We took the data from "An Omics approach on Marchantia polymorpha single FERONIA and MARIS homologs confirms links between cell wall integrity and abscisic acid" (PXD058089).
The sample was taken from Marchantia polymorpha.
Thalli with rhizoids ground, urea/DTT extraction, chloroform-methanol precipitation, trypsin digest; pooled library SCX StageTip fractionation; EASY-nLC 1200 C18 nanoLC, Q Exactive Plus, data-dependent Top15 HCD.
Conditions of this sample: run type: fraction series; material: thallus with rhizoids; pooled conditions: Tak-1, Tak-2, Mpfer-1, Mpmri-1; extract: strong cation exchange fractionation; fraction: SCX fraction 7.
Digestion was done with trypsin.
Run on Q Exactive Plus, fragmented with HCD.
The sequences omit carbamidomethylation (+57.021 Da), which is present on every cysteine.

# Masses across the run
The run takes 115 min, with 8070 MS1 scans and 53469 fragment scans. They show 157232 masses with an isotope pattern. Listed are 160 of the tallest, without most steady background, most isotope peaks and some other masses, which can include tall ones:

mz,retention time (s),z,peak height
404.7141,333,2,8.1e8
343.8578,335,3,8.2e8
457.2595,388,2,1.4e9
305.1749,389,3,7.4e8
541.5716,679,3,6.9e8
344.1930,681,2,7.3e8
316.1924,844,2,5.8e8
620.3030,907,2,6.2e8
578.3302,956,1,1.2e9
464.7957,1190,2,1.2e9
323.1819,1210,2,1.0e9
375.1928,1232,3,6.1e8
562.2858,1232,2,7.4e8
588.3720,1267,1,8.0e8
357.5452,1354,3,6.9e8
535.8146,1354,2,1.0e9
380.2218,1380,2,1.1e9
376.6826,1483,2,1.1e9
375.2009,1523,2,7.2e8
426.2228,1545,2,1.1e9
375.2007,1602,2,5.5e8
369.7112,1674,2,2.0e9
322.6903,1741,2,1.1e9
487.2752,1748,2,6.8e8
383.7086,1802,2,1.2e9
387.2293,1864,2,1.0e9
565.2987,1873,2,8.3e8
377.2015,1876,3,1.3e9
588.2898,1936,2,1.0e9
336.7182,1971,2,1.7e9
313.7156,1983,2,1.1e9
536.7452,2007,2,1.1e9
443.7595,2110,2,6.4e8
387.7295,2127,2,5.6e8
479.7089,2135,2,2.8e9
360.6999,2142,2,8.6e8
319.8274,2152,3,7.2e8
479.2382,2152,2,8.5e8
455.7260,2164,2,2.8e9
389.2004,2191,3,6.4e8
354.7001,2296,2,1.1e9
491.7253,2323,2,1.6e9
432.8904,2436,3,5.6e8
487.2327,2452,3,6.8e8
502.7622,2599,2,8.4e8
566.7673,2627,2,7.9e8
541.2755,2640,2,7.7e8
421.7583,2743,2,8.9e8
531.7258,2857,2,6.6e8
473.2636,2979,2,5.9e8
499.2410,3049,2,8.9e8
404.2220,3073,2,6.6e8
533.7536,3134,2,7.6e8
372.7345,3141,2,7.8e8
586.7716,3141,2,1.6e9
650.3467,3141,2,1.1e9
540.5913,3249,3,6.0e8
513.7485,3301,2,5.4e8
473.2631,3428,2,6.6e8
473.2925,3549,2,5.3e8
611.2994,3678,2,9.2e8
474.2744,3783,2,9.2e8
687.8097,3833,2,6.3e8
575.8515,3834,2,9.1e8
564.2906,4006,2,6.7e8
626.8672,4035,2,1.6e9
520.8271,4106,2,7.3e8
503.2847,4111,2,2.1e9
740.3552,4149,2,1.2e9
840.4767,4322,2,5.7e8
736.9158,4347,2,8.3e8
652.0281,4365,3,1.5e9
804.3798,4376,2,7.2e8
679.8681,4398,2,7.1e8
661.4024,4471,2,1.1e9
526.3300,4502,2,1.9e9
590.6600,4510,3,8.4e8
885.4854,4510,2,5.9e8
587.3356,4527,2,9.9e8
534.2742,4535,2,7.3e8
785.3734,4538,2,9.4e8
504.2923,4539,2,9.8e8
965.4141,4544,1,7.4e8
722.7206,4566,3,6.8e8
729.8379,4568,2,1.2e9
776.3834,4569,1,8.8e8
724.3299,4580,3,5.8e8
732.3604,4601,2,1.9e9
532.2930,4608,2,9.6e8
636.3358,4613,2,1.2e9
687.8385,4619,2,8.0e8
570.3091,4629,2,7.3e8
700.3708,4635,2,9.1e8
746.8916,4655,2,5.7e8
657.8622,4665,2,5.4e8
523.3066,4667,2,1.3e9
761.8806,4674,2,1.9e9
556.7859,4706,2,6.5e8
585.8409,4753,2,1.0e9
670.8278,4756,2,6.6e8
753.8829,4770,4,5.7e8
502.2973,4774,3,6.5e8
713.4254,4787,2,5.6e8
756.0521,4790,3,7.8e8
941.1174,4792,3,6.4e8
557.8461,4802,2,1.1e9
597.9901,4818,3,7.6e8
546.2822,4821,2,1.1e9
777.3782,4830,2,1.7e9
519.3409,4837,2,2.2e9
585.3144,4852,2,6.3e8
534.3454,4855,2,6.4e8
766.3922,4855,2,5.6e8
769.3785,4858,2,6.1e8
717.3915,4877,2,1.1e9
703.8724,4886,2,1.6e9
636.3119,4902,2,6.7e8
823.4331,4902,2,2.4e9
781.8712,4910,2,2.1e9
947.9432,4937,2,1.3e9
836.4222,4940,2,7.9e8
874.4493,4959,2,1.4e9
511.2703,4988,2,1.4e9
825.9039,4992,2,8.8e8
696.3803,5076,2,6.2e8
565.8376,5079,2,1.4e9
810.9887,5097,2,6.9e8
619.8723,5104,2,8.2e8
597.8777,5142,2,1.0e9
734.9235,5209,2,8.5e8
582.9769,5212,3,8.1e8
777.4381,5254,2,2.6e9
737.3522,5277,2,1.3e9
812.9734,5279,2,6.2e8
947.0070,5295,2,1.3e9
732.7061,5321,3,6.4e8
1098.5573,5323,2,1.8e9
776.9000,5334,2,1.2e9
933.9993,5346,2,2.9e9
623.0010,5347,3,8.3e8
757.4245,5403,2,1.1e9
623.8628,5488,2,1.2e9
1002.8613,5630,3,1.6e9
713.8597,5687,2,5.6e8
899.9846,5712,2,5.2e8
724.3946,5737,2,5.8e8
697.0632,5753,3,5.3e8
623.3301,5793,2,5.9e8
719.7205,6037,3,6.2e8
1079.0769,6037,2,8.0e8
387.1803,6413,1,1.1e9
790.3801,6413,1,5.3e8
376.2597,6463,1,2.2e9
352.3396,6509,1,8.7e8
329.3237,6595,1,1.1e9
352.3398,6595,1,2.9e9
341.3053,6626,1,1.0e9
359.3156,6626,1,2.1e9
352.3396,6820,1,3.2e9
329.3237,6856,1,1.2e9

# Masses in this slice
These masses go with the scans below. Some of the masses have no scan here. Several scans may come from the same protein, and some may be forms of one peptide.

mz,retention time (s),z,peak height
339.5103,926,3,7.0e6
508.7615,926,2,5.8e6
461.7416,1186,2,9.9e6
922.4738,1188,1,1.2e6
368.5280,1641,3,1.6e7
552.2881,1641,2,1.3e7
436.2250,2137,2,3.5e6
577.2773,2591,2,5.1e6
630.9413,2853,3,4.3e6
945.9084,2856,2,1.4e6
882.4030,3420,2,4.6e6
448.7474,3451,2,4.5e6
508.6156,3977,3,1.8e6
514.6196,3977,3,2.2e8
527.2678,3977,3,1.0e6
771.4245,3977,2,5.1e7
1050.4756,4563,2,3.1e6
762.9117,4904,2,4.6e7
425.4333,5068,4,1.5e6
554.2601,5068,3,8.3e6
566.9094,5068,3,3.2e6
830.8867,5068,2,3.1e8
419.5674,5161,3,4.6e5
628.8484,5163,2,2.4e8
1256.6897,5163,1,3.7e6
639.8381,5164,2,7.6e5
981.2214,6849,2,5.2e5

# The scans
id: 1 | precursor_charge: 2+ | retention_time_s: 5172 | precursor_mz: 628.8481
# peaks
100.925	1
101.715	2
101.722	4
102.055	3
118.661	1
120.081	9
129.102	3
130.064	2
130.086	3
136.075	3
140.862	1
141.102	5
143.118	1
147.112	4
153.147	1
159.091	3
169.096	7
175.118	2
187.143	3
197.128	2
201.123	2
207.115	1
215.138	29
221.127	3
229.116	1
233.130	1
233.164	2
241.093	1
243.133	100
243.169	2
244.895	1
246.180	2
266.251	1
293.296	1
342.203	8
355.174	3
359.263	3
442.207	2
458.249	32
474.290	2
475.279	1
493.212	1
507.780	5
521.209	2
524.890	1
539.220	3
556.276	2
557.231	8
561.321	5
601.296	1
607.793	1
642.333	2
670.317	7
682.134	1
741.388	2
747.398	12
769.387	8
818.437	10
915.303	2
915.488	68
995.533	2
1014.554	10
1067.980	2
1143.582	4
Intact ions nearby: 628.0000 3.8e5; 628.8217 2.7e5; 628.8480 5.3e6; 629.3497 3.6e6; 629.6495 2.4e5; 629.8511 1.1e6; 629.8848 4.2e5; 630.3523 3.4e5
Likeliest peptide: IEVPAWSDLVK
Reliability: firm
Protein: 40S ribosomal protein S19 (Mp_1g27380, A0AAF6AUU8)
Peak annotations: [(102.055, "imm(E)"), (129.102, "y1-H2O"), (130.086, "y1-NH3"), (141.102, "internal PA-CO"), (147.112, "y1"), (159.091, "imm(W)"), (169.096, "internal PA"), (197.128, "internal VP"), (201.123, "internal EV-CO"), (215.138, "a2"), (229.116, "internal EV"), (243.133, "b2"), (246.180, "y2"), (342.203, "b3"), (355.174, "internal PAW"), (359.263, "y3"), (442.207, "internal PAWS"), (458.249, "y8(2+)"), (474.290, "y4"), (507.780, "y9(2+)"), (557.231, "internal PAWSD"), (561.321, "y5"), (670.317, "internal PAWSDL"), (747.398, "y6"), (818.437, "y7"), (915.488, "y8"), (1014.554, "y9")]

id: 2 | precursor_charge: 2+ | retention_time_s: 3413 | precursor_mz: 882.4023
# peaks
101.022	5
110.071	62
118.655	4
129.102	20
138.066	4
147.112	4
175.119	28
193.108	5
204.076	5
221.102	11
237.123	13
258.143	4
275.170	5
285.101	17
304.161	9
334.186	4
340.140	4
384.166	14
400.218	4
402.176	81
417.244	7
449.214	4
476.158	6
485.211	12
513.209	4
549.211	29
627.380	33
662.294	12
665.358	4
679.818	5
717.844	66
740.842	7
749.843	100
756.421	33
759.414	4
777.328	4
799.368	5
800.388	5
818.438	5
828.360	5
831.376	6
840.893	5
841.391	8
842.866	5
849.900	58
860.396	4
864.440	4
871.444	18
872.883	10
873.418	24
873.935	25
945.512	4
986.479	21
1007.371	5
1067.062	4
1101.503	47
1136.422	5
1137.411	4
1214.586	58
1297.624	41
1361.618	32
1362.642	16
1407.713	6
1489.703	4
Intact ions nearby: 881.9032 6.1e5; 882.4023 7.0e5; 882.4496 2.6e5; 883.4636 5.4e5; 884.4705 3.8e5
Likeliest peptide: unknown
Several fragments fit a peptide of similar m/z: TYHM(+15.99)IDDDEPILER, 2+, precursor 881.90. Ions: y1 175.119, y2 304.161, b3 402.176, y3 417.244, b4 549.211, y5 627.380, b5 662.294, y6 756.421, b6 777.328, y8 986.479, b8 1007.371, y9 1101.503, b9 1136.422, y10 1214.586, y11 1361.618

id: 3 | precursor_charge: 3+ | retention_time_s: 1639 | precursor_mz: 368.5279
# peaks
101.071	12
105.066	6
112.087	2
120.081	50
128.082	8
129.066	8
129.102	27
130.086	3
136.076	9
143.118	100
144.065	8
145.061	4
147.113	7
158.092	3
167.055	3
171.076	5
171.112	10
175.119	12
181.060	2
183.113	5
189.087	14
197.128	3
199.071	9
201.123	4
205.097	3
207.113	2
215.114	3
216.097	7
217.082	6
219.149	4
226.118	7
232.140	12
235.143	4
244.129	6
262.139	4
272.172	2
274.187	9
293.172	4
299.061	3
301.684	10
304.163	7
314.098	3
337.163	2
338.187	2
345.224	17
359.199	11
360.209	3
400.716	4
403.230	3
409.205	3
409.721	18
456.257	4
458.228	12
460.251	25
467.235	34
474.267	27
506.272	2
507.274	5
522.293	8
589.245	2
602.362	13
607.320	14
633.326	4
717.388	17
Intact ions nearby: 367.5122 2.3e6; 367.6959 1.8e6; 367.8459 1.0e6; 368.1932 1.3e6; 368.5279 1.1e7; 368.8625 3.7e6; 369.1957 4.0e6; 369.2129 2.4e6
Likeliest peptide: GIDTDKELGR
Reliability: firm
Protein: SnoaL-like domain-containing protein (AXG93_2265s1130, A0A176WCV1)
Peak annotations: [(112.087, "imm(R-NH3)"), (143.118, "a2"), (158.092, "y1-NH3"), (171.112, "b2"), (175.119, "y1"), (189.087, "internal DT-CO"), (199.071, "internal DT-H2O"), (215.114, "y2-NH3"), (217.082, "internal DT"), (232.140, "y2"), (244.129, "internal DK"), (293.172, "y5-NH3(2+)"), (301.684, "y5(2+)"), (345.224, "y3"), (359.199, "y6(2+)"), (400.716, "y7-H2O(2+)"), (409.721, "y7(2+)"), (456.257, "y4-H2O"), (458.228, "y8-H2O(2+)"), (467.235, "y8(2+)"), (474.267, "y4"), (602.362, "y5"), (717.388, "y6")]

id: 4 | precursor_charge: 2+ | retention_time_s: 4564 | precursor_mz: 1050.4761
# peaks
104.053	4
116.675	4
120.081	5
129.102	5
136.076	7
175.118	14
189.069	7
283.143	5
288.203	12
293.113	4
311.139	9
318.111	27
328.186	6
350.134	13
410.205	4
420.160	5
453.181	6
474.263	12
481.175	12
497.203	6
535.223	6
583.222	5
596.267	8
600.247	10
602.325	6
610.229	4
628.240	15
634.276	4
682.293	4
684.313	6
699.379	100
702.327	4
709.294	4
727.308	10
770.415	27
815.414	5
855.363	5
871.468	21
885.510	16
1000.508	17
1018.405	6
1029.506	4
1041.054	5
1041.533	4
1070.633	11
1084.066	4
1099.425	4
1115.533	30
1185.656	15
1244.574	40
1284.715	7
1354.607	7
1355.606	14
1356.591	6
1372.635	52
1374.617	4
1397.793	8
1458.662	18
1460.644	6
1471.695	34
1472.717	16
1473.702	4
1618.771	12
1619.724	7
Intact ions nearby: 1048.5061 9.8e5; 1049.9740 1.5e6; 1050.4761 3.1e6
Likeliest peptide: MGEYFVQEDETAPGAGEIR selected as M+1
Reliability: firm
Protein: SnoaL-like domain-containing protein (AXG93_2265s1130, A0A176WCV1)
Peak annotations: [(104.053, "imm(M)"), (120.081, "imm(F)"), (136.076, "imm(Y)"), (175.118, "y1"), (189.069, "b2"), (283.143, "internal YF-CO"), (288.203, "y2"), (293.113, "internal EY"), (311.139, "internal YF"), (318.111, "b3"), (350.134, "internal GEY"), (410.205, "internal YFV"), (453.181, "a4"), (474.263, "y4"), (481.175, "b4"), (497.203, "internal GEYF"), (600.247, "a5"), (602.325, "y6"), (610.229, "b5-H2O"), (628.240, "b5"), (699.379, "y7"), (709.294, "b6-H2O"), (727.308, "b6"), (770.415, "y8"), (855.363, "b7"), (871.468, "y9"), (1000.508, "y10"), (1099.425, "b9"), (1115.533, "y11"), (1244.574, "y12"), (1354.607, "y13-H2O"), (1355.606, "y13-NH3"), (1372.635, "y13"), (1471.695, "y14"), (1618.771, "y15")]

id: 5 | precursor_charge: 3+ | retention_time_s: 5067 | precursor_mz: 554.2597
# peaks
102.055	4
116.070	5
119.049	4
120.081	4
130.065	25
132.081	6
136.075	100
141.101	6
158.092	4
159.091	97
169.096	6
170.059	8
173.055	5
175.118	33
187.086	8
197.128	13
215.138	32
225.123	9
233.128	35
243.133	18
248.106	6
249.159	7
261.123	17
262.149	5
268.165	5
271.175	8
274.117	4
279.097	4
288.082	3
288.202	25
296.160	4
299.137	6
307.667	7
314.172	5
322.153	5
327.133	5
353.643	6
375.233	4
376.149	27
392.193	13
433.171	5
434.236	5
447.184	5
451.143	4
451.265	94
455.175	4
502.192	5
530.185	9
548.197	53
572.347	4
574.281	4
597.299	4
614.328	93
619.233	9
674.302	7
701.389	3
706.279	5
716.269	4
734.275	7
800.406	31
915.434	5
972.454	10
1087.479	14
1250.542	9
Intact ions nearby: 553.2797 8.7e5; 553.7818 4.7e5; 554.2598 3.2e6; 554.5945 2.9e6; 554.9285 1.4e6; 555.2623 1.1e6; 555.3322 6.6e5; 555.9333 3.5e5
Likeliest peptide: ELAPYDGDWYYIR
Reliability: firm
Protein: 40S ribosomal protein S19 (Mp_1g27380, A0AAF6AUU8)
Peak annotations: [(102.055, "a1"), (136.075, "imm(Y)"), (141.101, "internal AP-CO"), (158.092, "y1-NH3"), (159.091, "imm(W)"), (169.096, "internal AP"), (173.055, "internal DG"), (175.118, "y1"), (215.138, "a2"), (225.123, "b2-H2O"), (233.128, "internal PY-CO"), (243.133, "b2"), (261.123, "internal PY"), (271.175, "y2-NH3"), (279.097, "internal YD"), (288.082, "internal DGD"), (288.202, "y2"), (296.160, "b3-H2O"), (299.137, "internal YY-CO"), (307.667, "y4(2+)"), (314.172, "b3"), (327.133, "internal YY"), (376.149, "internal PYD"), (392.193, "y5-NH3(2+)"), (433.171, "internal PYDG"), (434.236, "y3-NH3"), (447.184, "internal APYD"), (451.143, "internal YDGD"), (451.265, "y3"), (548.197, "internal PYDGD"), (574.281, "b5"), (597.299, "y4-NH3"), (614.328, "y4"), (674.302, "y10(2+)"), (734.275, "internal PYDGDW"), (800.406, "y5"), (915.434, "y6"), (972.454, "y7"), (1087.479, "y8"), (1250.542, "y9")]

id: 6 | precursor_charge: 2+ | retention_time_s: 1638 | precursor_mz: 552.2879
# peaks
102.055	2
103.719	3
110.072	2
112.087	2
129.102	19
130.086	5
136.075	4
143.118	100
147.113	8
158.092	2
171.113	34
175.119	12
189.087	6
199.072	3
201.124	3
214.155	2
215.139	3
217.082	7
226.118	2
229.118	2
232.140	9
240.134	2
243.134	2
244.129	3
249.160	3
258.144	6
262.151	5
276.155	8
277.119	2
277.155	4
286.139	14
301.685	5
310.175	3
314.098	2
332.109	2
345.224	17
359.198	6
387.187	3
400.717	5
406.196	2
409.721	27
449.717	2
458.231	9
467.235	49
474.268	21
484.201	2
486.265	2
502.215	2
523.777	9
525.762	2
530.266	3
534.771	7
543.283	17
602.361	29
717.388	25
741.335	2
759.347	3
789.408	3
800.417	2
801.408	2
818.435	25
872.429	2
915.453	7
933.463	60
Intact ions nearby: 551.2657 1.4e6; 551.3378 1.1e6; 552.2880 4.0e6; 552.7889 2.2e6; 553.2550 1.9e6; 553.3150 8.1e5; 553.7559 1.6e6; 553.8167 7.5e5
The same neutral mass as scan 3, at another charge and at about the same time. The peaks in common include scan 3's y3, y4, y5, y5(2+), y6, y6(2+), y7(2+) and y8(2+).
Likeliest peptide: GIDTDKELGR
Reliability: firm
Protein: SnoaL-like domain-containing protein (AXG93_2265s1130, A0A176WCV1)
Peak annotations: [(102.055, "imm(E)"), (112.087, "imm(R-NH3)"), (143.118, "a2"), (158.092, "y1-NH3"), (171.113, "b2"), (175.119, "y1"), (189.087, "internal DT-CO"), (199.072, "internal DT-H2O"), (201.124, "internal ID-CO"), (215.139, "internal EL-CO"), (217.082, "internal DT"), (229.118, "internal ID"), (232.140, "y2"), (243.134, "internal EL"), (244.129, "internal DK"), (258.144, "a3"), (286.139, "b3"), (301.685, "y5(2+)"), (314.098, "internal DTD-H2O"), (332.109, "internal DTD"), (345.224, "y3"), (359.198, "y6(2+)"), (387.187, "b4"), (400.717, "y7-H2O(2+)"), (409.721, "y7(2+)"), (458.231, "y8-H2O(2+)"), (467.235, "y8(2+)"), (474.268, "y4"), (484.201, "b5-H2O"), (502.215, "b5"), (523.777, "y9(2+)"), (543.283, "precursor-H2O(2+)"), (602.361, "y5"), (717.388, "y6"), (741.335, "b7-H2O"), (759.347, "b7"), (801.408, "y7-NH3"), (818.435, "y7"), (872.429, "b8"), (915.453, "y8-H2O"), (933.463, "y8")]

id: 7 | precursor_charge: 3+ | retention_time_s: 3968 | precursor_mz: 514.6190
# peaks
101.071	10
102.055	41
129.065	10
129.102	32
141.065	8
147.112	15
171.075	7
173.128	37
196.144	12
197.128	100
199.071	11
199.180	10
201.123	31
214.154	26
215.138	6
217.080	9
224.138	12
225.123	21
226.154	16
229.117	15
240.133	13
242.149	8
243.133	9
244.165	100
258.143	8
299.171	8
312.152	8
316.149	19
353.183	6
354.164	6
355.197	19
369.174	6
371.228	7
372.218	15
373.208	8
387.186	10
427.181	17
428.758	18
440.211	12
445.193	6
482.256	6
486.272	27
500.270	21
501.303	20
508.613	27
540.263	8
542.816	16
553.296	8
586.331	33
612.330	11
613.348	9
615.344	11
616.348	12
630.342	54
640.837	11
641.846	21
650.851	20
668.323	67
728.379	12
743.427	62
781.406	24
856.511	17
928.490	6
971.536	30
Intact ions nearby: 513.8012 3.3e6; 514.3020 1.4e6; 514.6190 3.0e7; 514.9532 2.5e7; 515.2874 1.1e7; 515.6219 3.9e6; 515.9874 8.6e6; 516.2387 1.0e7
Likeliest peptide: QLESIDIIEKEPK
Reliability: firm
Protein: 40S ribosomal protein S19 (Mp_1g27380, A0AAF6AUU8)
Peak annotations: [(101.071, "a1"), (102.055, "imm(E)"), (129.102, "y1-H2O"), (147.112, "y1"), (173.128, "internal SI-CO"), (199.071, "internal ES-H2O"), (201.123, "internal SI"), (214.154, "a2"), (215.138, "internal LE-CO"), (217.080, "internal ES"), (224.138, "b2-H2O"), (225.123, "b2-NH3"), (226.154, "y2-H2O"), (229.117, "internal ID"), (240.133, "internal EK-H2O"), (242.149, "b2"), (243.133, "internal LE"), (244.165, "y2"), (258.143, "internal EK"), (316.149, "internal SID"), (353.183, "b3-H2O"), (354.164, "b3-NH3"), (355.197, "y3-H2O"), (369.174, "internal EKE-H2O"), (371.228, "internal IEK"), (372.218, "y6(2+)"), (373.208, "y3"), (387.186, "internal EKE"), (428.758, "y7(2+)"), (440.211, "b4-H2O"), (445.193, "internal ESID"), (486.272, "y8(2+)"), (500.270, "internal IEKE"), (501.303, "y4"), (508.613, "precursor-H2O(3+)"), (542.816, "y9(2+)"), (553.296, "b5-H2O"), (586.331, "y10(2+)"), (612.330, "y5-H2O"), (630.342, "y5"), (640.837, "b11-H2O(2+)"), (641.846, "y11-H2O(2+)"), (650.851, "y11(2+)"), (668.323, "b6-H2O"), (743.427, "y6"), (781.406, "b7-H2O"), (856.511, "y7"), (971.536, "y8")]

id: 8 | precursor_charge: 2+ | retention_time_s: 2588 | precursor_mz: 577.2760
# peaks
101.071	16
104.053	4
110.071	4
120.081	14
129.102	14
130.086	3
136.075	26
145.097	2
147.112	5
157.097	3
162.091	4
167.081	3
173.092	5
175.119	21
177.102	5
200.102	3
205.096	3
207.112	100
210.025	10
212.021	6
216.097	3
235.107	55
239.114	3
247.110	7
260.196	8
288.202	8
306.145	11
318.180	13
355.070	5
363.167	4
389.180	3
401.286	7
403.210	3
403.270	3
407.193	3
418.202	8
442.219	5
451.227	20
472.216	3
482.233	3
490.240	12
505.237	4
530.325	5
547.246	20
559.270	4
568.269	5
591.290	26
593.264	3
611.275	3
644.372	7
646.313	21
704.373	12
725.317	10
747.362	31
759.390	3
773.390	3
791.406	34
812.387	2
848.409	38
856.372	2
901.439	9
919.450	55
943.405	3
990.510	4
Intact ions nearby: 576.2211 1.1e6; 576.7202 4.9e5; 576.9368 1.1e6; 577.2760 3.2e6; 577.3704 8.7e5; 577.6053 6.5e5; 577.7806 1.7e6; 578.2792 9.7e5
Likeliest peptide: SFATTVEQDR
Reliability: firm
Protein: SET domain-containing protein (AXG93_2255s1040, A0A176W8Z6)
Peak annotations: [(101.071, "imm(Q)"), (120.081, "imm(F)"), (145.097, "internal AT-CO"), (173.092, "internal AT"), (175.119, "y1"), (207.112, "a2"), (235.107, "b2"), (306.145, "b3"), (389.180, "b4-H2O"), (407.193, "b4"), (418.202, "y3"), (547.246, "y4"), (568.269, "precursor-H2O(2+)"), (646.313, "y5"), (747.362, "y6"), (848.409, "y7"), (901.439, "y8-H2O"), (919.450, "y8")]

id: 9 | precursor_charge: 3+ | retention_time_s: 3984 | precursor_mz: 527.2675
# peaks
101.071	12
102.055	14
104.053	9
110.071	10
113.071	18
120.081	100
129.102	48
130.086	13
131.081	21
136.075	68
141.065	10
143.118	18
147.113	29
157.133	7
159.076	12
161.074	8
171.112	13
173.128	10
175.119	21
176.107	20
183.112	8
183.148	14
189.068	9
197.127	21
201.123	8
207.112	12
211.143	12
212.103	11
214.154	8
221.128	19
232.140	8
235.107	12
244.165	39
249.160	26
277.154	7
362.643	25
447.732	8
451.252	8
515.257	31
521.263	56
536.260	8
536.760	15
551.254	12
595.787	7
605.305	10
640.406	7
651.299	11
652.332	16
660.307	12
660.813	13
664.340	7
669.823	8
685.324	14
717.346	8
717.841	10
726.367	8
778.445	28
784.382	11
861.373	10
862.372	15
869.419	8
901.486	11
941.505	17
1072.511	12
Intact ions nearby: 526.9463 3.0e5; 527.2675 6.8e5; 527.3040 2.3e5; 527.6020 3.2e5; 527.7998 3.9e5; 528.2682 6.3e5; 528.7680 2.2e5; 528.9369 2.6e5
Likeliest peptide: QLESIDIIEKEPK, carrying a calcium ion in place of two protons (+37.947 Da) at an undetermined site
Reliability: tentative
Protein: 40S ribosomal protein S19 (Mp_1g27380, A0AAF6AUU8), if the peptide is right
Peak annotations: [(101.071, "a1"), (102.055, "imm(E)"), (129.102, "y1-H2O"), (130.086, "y1-NH3"), (147.113, "y1"), (214.154, "a2"), (244.165, "y2"), (521.263, "precursor-H2O(3+)"), (595.787, "b10-NH3(2+)"), (605.305, "y10(2+)"), (660.307, "b11-NH3(2+)"), (660.813, "b11-NH3(2+)+i"), (669.823, "y11(2+)"), (717.346, "b12(2+)"), (726.367, "y12(2+)")]

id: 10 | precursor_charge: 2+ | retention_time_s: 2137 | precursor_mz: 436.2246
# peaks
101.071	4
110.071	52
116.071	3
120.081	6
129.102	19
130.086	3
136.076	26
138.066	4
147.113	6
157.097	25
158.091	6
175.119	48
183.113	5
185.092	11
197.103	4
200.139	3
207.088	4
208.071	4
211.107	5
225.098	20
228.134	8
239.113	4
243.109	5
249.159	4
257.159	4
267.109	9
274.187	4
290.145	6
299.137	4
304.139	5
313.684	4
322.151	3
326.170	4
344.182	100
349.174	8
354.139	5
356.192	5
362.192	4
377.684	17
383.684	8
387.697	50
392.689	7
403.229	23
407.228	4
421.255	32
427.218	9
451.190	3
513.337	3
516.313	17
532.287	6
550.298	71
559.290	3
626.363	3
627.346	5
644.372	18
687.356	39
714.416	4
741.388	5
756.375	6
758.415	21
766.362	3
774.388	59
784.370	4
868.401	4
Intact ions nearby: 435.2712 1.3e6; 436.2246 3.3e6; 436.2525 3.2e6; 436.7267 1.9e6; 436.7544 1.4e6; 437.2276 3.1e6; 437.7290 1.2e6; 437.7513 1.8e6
Likeliest peptide: PSHEFVR
Reliability: firm
Protein: 40S ribosomal protein S19 (Mp_1g27380, A0AAF6AUU8)
Peak annotations: [(110.071, "imm(H)"), (120.081, "imm(F)"), (157.097, "a2"), (158.091, "y1-NH3"), (175.119, "y1"), (185.092, "b2"), (197.103, "internal SH-CO"), (207.088, "internal SH-H2O"), (225.098, "internal SH"), (239.113, "internal HE-CO"), (257.159, "y2-NH3"), (267.109, "internal HE"), (274.187, "y2"), (304.139, "b3-H2O"), (322.151, "b3"), (344.182, "y5(2+)"), (354.139, "internal SHE"), (387.697, "y6(2+)"), (421.255, "y3"), (427.218, "precursor-H2O(2+)"), (451.190, "b4"), (532.287, "y4-H2O"), (550.298, "y4"), (687.356, "y5"), (756.375, "y6-H2O"), (774.388, "y6")]

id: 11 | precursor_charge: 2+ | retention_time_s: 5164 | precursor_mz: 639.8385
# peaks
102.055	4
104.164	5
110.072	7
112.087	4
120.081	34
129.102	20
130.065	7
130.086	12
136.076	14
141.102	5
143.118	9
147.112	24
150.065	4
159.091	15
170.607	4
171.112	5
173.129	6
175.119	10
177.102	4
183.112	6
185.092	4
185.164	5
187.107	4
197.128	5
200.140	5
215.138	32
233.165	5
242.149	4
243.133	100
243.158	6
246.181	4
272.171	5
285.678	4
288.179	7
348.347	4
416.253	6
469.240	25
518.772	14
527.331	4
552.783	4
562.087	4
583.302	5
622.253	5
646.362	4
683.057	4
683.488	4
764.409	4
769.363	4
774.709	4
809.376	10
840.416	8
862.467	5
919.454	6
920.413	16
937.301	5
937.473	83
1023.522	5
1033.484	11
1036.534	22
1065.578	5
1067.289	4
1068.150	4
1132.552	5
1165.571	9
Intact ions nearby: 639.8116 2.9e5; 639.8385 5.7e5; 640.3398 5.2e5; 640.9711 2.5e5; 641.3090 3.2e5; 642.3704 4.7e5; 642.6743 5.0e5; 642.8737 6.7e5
Relative to scan 1, the neutral mass is about 21.98 Da heavier. Shared peaks include that scan's b2, y1 and y2. Shifted by that mass, divided by the ion's charge: scan 1's y5 to 583.302, y7 to 840.416, y8 to 937.473, y8(2+) to 469.240, y9 to 1036.534.
Likeliest peptide: IEVPAWSDLVK, carrying a sodium ion in place of a proton (+21.982 Da) at an undetermined site
Reliability: good
Protein: 40S ribosomal protein S19 (Mp_1g27380, A0AAF6AUU8)
Peak annotations: [(102.055, "imm(E)"), (129.102, "y1-H2O"), (130.086, "y1-NH3"), (147.112, "y1"), (159.091, "imm(W)"), (197.128, "internal VP"), (215.138, "a2"), (243.133, "b2"), (246.181, "y2"), (469.240, "y8(2+)"), (518.772, "y9(2+)"), (583.302, "y5"), (840.416, "y7"), (919.454, "y8-H2O"), (920.413, "b8"), (937.473, "y8"), (1033.484, "b9"), (1036.534, "y9"), (1132.552, "b10"), (1165.571, "y10")]

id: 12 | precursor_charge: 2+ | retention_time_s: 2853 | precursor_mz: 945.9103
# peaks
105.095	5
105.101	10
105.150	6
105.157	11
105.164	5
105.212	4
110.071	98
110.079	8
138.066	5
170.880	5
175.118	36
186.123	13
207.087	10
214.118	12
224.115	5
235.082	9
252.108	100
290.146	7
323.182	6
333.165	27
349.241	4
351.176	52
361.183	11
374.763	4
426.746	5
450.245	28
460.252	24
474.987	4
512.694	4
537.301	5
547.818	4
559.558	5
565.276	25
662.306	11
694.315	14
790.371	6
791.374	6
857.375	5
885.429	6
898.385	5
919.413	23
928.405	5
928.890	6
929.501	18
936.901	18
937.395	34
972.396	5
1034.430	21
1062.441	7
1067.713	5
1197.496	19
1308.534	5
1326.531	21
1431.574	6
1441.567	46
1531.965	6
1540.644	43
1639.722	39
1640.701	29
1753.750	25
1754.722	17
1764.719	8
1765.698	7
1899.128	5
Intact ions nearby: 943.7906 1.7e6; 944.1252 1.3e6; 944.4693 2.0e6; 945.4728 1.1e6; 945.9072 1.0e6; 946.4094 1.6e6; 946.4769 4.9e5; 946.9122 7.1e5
Likeliest peptide: HNVVDEYDEQSDVADR
Reliability: firm
Protein: Thioredoxin domain-containing protein (AXG93_2018s1500, A0A176WEC6)
Peak annotations: [(110.071, "imm(H)"), (175.118, "y1"), (186.123, "internal NV-CO"), (214.118, "internal NV"), (224.115, "a2"), (235.082, "b2-NH3"), (252.108, "b2"), (290.146, "y2"), (323.182, "a3"), (333.165, "b3-H2O"), (351.176, "b3"), (361.183, "y3"), (450.245, "b4"), (460.252, "y4"), (565.276, "b5"), (662.306, "y6"), (694.315, "b6"), (790.371, "y7"), (857.375, "b7"), (919.413, "y8"), (936.901, "precursor-H2O(2+)"), (937.395, "precursor-NH3(2+)"), (972.396, "b8"), (1034.430, "y9"), (1197.496, "y10"), (1308.534, "y11-H2O"), (1326.531, "y11"), (1431.574, "b12"), (1441.567, "y12"), (1540.644, "y13"), (1639.722, "y14"), (1753.750, "y15")]

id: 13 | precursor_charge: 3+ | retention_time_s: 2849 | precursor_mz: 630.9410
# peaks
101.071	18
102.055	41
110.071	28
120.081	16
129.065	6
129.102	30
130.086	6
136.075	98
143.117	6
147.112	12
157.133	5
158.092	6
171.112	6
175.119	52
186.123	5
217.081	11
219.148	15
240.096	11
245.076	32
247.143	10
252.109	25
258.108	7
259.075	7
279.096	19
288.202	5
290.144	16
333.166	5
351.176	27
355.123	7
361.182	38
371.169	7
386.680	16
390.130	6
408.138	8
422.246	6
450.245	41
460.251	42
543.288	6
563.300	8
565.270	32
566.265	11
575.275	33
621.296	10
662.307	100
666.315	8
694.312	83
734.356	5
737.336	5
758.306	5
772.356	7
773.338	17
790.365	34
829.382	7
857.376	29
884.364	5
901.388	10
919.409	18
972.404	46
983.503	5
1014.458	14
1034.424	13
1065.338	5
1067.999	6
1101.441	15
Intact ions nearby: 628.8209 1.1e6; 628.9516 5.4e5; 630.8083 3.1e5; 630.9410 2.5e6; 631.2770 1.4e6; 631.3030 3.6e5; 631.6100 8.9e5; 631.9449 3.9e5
The same neutral mass as scan 12, in a different charge state and at about the same time. Shared peaks include that scan's b8, y1, y2, y3, y4, y6, y7 and y8.
Likeliest peptide: HNVVDEYDEQSDVADR
Reliability: firm
Protein: Thioredoxin domain-containing protein (AXG93_2018s1500, A0A176WEC6)
Peak annotations: [(101.071, "imm(Q)"), (102.055, "imm(E)"), (110.071, "imm(H)"), (136.075, "imm(Y)"), (143.117, "internal VA-CO"), (158.092, "y1-NH3"), (171.112, "internal VA"), (175.119, "y1"), (217.081, "internal DE-CO"), (240.096, "internal EQ-H2O"), (245.076, "internal DE"), (252.109, "b2"), (258.108, "internal EQ"), (279.096, "internal YD"), (290.144, "y2"), (333.166, "b3-H2O"), (351.176, "b3"), (361.182, "y3"), (386.680, "y7-H2O(2+)"), (390.130, "internal DEY-H2O"), (408.138, "internal DEY"), (422.246, "a4"), (450.245, "b4"), (460.251, "y4"), (565.270, "b5"), (575.275, "y5"), (662.307, "y6"), (666.315, "a6"), (694.312, "b6"), (772.356, "y7-H2O"), (773.338, "y7-NH3"), (790.365, "y7"), (829.382, "a7"), (857.376, "b7"), (919.409, "y8"), (972.404, "b8"), (1101.441, "b9")]

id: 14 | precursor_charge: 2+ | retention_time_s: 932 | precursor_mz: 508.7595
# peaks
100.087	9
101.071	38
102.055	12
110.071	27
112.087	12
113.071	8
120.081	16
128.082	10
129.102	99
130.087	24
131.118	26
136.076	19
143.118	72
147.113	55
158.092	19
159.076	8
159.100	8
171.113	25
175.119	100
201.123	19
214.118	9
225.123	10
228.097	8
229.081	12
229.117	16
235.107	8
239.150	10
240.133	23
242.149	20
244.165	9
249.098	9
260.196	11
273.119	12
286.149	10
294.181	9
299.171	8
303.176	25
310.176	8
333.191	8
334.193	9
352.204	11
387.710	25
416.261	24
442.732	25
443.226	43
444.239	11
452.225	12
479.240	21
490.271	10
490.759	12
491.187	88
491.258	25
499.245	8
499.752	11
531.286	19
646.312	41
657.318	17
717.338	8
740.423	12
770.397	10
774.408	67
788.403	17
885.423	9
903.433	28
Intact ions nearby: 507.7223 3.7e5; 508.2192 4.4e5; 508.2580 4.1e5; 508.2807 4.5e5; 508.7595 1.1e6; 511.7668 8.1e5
Likeliest peptide: IDNVQHYK
Reliability: firm
Protein: SnoaL-like domain-containing protein (AXG93_2265s1130, A0A176WCV1)
Peak annotations: [(101.071, "imm(Q)"), (110.071, "imm(H)"), (129.102, "y1-H2O"), (130.087, "y1-NH3"), (136.076, "imm(Y)"), (147.113, "y1"), (201.123, "a2"), (229.117, "b2"), (310.176, "y2"), (499.752, "precursor-H2O(2+)"), (788.403, "y6"), (885.423, "y7-H2O"), (903.433, "y7")]

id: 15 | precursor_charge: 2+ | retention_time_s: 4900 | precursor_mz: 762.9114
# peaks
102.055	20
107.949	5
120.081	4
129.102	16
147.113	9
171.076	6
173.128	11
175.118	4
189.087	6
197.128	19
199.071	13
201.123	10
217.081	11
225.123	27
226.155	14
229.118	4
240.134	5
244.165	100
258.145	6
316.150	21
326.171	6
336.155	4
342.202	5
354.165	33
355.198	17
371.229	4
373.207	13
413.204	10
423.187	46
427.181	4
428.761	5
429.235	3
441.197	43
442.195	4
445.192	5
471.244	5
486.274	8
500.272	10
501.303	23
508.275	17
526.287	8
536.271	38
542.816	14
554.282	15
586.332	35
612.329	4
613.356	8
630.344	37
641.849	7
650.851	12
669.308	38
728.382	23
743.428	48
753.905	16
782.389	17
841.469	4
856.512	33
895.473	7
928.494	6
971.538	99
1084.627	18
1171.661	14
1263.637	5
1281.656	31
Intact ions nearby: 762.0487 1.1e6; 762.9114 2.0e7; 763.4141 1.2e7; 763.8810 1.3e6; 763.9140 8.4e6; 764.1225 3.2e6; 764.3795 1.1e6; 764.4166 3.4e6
Against scan 7, this peptide measures about 17.03 Da lighter. Recurring here: scan 7's y6, y7, y7(2+), y8, y8(2+), y9(2+), y10(2+) and y11(2+). Shifted by that mass: scan 7's b2 to 225.123.
Likeliest peptide: (-17.03)-QLESIDIIEKEPK
Reliability: firm
Protein: 40S ribosomal protein S19 (Mp_1g27380, A0AAF6AUU8)
Peak annotations: [(102.055, "imm(E)"), (129.102, "y1-H2O"), (147.113, "y1"), (173.128, "internal SI-CO"), (189.087, "internal ES-CO"), (197.128, "a2"), (199.071, "internal ES-H2O"), (201.123, "internal SI"), (217.081, "internal ES"), (225.123, "b2"), (226.155, "y2-H2O"), (229.118, "internal ID"), (240.134, "internal EK-H2O"), (244.165, "y2"), (258.145, "internal EK"), (316.150, "internal SID"), (326.171, "a3"), (336.155, "b3-H2O"), (342.202, "internal IDI"), (354.165, "b3"), (355.198, "y3-H2O"), (371.229, "internal IEK"), (373.207, "y3"), (413.204, "a4"), (423.187, "b4-H2O"), (428.761, "y7(2+)"), (429.235, "internal SIDI"), (441.197, "b4"), (445.192, "internal ESID"), (471.244, "internal DIIE"), (486.274, "y8(2+)"), (500.272, "internal IEKE"), (501.303, "y4"), (526.287, "a5"), (536.271, "b5-H2O"), (542.816, "y9(2+)"), (554.282, "b5"), (586.332, "y10(2+)"), (612.329, "y5-H2O"), (630.344, "y5"), (641.849, "y11-H2O(2+)"), (650.851, "y11(2+)"), (669.308, "b6"), (743.428, "y6"), (753.905, "precursor-H2O(2+)"), (782.389, "b7"), (856.512, "y7"), (895.473, "b8"), (971.538, "y8"), (1084.627, "y9"), (1171.661, "y10"), (1263.637, "b11-H2O"), (1281.656, "b11")]

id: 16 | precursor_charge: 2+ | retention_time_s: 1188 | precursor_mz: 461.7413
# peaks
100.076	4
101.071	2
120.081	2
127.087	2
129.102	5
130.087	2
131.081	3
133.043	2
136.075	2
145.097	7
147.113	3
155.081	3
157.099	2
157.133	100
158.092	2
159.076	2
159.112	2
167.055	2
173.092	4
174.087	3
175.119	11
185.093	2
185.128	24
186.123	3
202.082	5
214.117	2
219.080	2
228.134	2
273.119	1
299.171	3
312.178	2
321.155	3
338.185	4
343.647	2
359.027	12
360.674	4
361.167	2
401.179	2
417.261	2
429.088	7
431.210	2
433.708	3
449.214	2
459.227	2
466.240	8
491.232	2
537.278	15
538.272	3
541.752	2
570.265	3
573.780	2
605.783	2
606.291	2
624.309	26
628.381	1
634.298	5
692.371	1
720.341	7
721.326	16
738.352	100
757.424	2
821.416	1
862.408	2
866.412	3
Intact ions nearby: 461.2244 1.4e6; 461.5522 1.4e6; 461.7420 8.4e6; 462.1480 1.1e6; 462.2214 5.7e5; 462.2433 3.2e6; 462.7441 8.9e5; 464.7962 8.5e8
Likeliest peptide: AINSAQYR
Reliability: firm
Protein: Thioredoxin domain-containing protein (AXG93_2018s1500, A0A176WEC6)
Peak annotations: [(101.071, "imm(Q)"), (131.081, "internal SA-CO"), (136.075, "imm(Y)"), (157.133, "a2"), (158.092, "y1-NH3"), (159.076, "internal SA"), (174.087, "internal NS-CO"), (175.119, "y1"), (185.128, "b2"), (202.082, "internal NS"), (228.134, "internal IN"), (273.119, "internal NSA"), (299.171, "b3"), (321.155, "y2-NH3"), (338.185, "y2"), (360.674, "y6-H2O(2+)"), (361.167, "y6-NH3(2+)"), (401.179, "internal NSAQ"), (449.214, "y3-NH3"), (466.240, "y3"), (537.278, "y4"), (624.309, "y5"), (720.341, "y6-H2O"), (721.326, "y6-NH3"), (738.352, "y6")]

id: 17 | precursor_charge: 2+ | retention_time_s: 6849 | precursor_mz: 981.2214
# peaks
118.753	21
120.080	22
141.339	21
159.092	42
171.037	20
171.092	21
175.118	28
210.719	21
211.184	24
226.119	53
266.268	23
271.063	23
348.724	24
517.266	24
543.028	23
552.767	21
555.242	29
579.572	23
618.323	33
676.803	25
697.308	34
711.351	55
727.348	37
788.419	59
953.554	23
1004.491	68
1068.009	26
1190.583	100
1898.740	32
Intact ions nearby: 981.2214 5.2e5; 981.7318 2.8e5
Likeliest peptide: unknown

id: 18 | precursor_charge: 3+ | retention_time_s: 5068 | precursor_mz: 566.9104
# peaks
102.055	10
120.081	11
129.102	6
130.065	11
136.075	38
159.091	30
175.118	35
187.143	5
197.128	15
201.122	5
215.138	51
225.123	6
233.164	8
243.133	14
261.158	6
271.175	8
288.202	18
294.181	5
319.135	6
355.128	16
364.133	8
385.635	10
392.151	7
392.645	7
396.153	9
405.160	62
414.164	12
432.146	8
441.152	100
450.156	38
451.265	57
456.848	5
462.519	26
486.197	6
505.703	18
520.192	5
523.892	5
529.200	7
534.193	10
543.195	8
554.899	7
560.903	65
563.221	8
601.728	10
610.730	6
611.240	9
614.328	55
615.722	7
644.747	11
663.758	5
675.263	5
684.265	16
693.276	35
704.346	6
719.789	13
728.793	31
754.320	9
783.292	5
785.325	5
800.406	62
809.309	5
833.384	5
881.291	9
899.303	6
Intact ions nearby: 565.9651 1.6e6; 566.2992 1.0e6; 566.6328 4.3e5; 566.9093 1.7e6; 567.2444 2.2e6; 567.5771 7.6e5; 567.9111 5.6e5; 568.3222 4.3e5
Compared with scan 5, this peptide measures about 37.95 Da heavier. The peaks in common include that scan's b2, y1, y2, y3, y4 and y5. Moved by the same mass, divided by the ion's charge: scan 5's y10(2+) to 693.276.
Likeliest peptide: ELAPYDGDWYYIR with a calcium ion in place of two protons (+37.947 Da); the site is not settled
Reliability: good
Protein: 40S ribosomal protein S19 (Mp_1g27380, A0AAF6AUU8)
Peak annotations: [(102.055, "a1"), (136.075, "imm(Y)"), (159.091, "imm(W)"), (175.118, "y1"), (215.138, "a2"), (225.123, "b2-H2O"), (243.133, "b2"), (271.175, "y2-NH3"), (288.202, "y2"), (451.265, "y3"), (462.519, "y10(3+)"), (486.197, "y11(3+)"), (523.892, "y12(3+)"), (560.903, "precursor-H2O(3+)"), (563.221, "y8(2+)"), (614.328, "y4"), (644.747, "y9(2+)"), (684.265, "y10-H2O(2+)"), (693.276, "y10(2+)"), (719.789, "y11-H2O(2+)"), (728.793, "y11(2+)"), (800.406, "y5"), (881.291, "b8-H2O"), (899.303, "b8")]

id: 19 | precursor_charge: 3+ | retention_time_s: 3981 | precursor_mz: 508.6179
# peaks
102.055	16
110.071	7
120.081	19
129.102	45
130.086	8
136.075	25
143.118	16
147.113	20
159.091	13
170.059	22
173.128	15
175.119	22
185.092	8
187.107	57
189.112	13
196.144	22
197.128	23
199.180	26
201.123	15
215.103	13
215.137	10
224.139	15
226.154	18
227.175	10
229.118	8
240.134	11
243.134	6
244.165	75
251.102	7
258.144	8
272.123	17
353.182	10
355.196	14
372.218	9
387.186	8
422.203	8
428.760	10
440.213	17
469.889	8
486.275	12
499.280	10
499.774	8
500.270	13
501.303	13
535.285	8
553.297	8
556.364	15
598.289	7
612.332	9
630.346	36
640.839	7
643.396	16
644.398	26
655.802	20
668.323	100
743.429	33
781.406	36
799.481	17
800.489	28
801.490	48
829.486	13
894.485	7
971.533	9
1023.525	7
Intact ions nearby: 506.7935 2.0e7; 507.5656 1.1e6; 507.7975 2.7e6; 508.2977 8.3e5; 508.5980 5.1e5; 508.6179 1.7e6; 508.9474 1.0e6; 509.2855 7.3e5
Relative to scan 7, this peptide measures about 18.00 Da lighter. The peaks in common include scan 7's y2, y4, y5, y6, y6(2+), y7(2+), y8 and y8(2+).
Likeliest peptide: QLES(-18.01)IDIIEKEPK
Reliability: tentative
Other candidates: QLE(-18.01)SIDIIEKEPK (speculative)
Too few site-determining ions to place the modification firmly.
Protein: 40S ribosomal protein S19 (Mp_1g27380, A0AAF6AUU8)
Peak annotations for the leading candidate: [(102.055, "imm(E)"), (129.102, "y1-H2O"), (130.086, "y1-NH3"), (147.113, "y1"), (187.107, "y3(2+)"), (199.180, "internal II-CO"), (201.123, "internal ID-CO"), (215.137, "internal LE-CO"), (224.139, "b2-H2O"), (226.154, "y2-H2O"), (227.175, "internal II"), (229.118, "internal ID"), (240.134, "internal EK-H2O"), (243.134, "internal LE"), (244.165, "y2"), (258.144, "internal EK"), (353.182, "b3-H2O"), (355.196, "y3-H2O"), (372.218, "y6(2+)"), (387.186, "internal EKE"), (422.203, "b4-H2O"), (428.760, "y7(2+)"), (440.213, "b4"), (486.275, "y8(2+)"), (500.270, "internal IEKE"), (501.303, "y4"), (535.285, "b5-H2O"), (553.297, "b5"), (612.332, "y5-H2O"), (630.346, "y5"), (640.839, "b11(2+)"), (668.323, "b6"), (743.429, "y6"), (781.406, "b7"), (894.485, "b8"), (971.533, "y8"), (1023.525, "b9")]

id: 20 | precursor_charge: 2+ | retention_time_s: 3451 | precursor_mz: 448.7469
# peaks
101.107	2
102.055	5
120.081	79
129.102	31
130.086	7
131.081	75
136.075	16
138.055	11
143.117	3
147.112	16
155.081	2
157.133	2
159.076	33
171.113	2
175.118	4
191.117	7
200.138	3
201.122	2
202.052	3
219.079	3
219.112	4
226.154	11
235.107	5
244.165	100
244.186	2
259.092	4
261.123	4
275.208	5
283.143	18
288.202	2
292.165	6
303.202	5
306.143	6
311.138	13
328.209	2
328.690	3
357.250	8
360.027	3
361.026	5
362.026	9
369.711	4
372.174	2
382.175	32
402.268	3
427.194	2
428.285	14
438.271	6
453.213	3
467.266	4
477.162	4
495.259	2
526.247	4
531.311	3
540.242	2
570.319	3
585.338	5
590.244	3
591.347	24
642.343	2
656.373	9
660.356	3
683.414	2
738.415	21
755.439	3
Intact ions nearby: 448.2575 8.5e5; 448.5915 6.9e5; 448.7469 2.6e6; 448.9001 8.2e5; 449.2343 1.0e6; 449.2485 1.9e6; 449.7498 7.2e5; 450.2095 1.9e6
Likeliest peptide: SAFYAIPK
Reliability: firm
Protein: SnoaL-like domain-containing protein (AXG93_2265s1130, A0A176WCV1)
Peak annotations: [(101.107, "imm(K)"), (120.081, "imm(F)"), (129.102, "y1-H2O"), (130.086, "y1-NH3"), (131.081, "a2"), (136.075, "imm(Y)"), (147.112, "y1"), (159.076, "b2"), (191.117, "internal AF-CO"), (219.112, "internal AF"), (226.154, "y2-H2O"), (235.107, "internal YA"), (244.165, "y2"), (283.143, "internal FY-CO"), (306.143, "b3"), (311.138, "internal FY"), (357.250, "y3"), (369.711, "y6(2+)"), (382.175, "internal AFY"), (428.285, "y4"), (453.213, "internal AFYA"), (495.259, "internal FYAI"), (540.242, "b5"), (591.347, "y5"), (738.415, "y6")]

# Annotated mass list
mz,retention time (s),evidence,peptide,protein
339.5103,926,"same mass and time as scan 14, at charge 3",IDNVQHYK,SnoaL-like domain-containing protein (A0A176WCV1)
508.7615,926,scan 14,IDNVQHYK,SnoaL-like domain-containing protein (A0A176WCV1)
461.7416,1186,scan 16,AINSAQYR,Thioredoxin domain-containing protein (A0A176WEC6)
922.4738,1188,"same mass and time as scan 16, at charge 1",AINSAQYR,Thioredoxin domain-containing protein (A0A176WEC6)
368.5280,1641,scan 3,GIDTDKELGR,SnoaL-like domain-containing protein (A0A176WCV1)
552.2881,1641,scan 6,GIDTDKELGR,SnoaL-like domain-containing protein (A0A176WCV1)
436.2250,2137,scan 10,PSHEFVR,40S ribosomal protein S19 (A0AAF6AUU8)
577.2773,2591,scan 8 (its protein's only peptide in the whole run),SFATTVEQDR,SET domain-containing protein (A0A176W8Z6) (rests on one peptide)
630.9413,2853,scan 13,HNVVDEYDEQSDVADR,Thioredoxin domain-containing protein (A0A176WEC6)
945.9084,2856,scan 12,HNVVDEYDEQSDVADR,Thioredoxin domain-containing protein (A0A176WEC6)
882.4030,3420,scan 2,unlabelled,-
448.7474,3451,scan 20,SAFYAIPK,SnoaL-like domain-containing protein (A0A176WCV1)
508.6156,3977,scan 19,QLES(-18.01)IDIIEKEPK (site uncertain),40S ribosomal protein S19 (A0AAF6AUU8)
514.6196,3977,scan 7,QLESIDIIEKEPK,40S ribosomal protein S19 (A0AAF6AUU8)
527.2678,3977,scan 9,"QLESIDIIEKEPK, carrying a calcium ion in place of two protons (+37.947 Da) at an undetermined site (only a guess)","40S ribosomal protein S19 (A0AAF6AUU8), if the peptide is right"
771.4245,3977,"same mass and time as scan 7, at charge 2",QLESIDIIEKEPK,40S ribosomal protein S19 (A0AAF6AUU8)
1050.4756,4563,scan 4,MGEYFVQEDETAPGAGEIR selected as M+1,SnoaL-like domain-containing protein (A0A176WCV1)
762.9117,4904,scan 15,(-17.03)-QLESIDIIEKEPK,40S ribosomal protein S19 (A0AAF6AUU8)
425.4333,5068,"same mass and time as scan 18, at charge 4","ELAPYDGDWYYIR, carrying a calcium ion in place of two protons (+37.947 Da) at an undetermined site",40S ribosomal protein S19 (A0AAF6AUU8)
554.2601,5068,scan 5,ELAPYDGDWYYIR,40S ribosomal protein S19 (A0AAF6AUU8)
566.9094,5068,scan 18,ELAPYDGDWYYIR with a calcium ion in place of two protons (+37.947 Da); the site is not settled,40S ribosomal protein S19 (A0AAF6AUU8)
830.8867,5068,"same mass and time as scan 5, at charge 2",ELAPYDGDWYYIR,40S ribosomal protein S19 (A0AAF6AUU8)
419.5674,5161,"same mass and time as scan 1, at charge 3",IEVPAWSDLVK,40S ribosomal protein S19 (A0AAF6AUU8)
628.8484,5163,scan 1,IEVPAWSDLVK,40S ribosomal protein S19 (A0AAF6AUU8)
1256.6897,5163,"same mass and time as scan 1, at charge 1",IEVPAWSDLVK,40S ribosomal protein S19 (A0AAF6AUU8)
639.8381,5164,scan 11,"IEVPAWSDLVK, carrying a sodium ion in place of a proton (+21.982 Da) at an undetermined site",40S ribosomal protein S19 (A0AAF6AUU8)
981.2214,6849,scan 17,unlabelled,-

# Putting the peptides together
- Scans 1, 5, 7, 10, 11, 15, 18 and 19: 4 peptides of 40S ribosomal protein S19 (Mp_1g27380, A0AAF6AUU8). These scans cover residues 12-18, 30-40, 46-58 and 108-120 of its 145 residues. Scan 9 may belong here too.
- Scans 3, 4, 6, 14 and 20: 4 peptides of SnoaL-like domain-containing protein (AXG93_2265s1130, A0A176WCV1). These scans cover residues 32-41, 87-94 and 101-127 of its 200 residues.
- Scans 12, 13 and 16: 2 peptides of Thioredoxin domain-containing protein (AXG93_2018s1500, A0A176WEC6). These scans cover residues 234-241 and 333-348 of its 397 residues.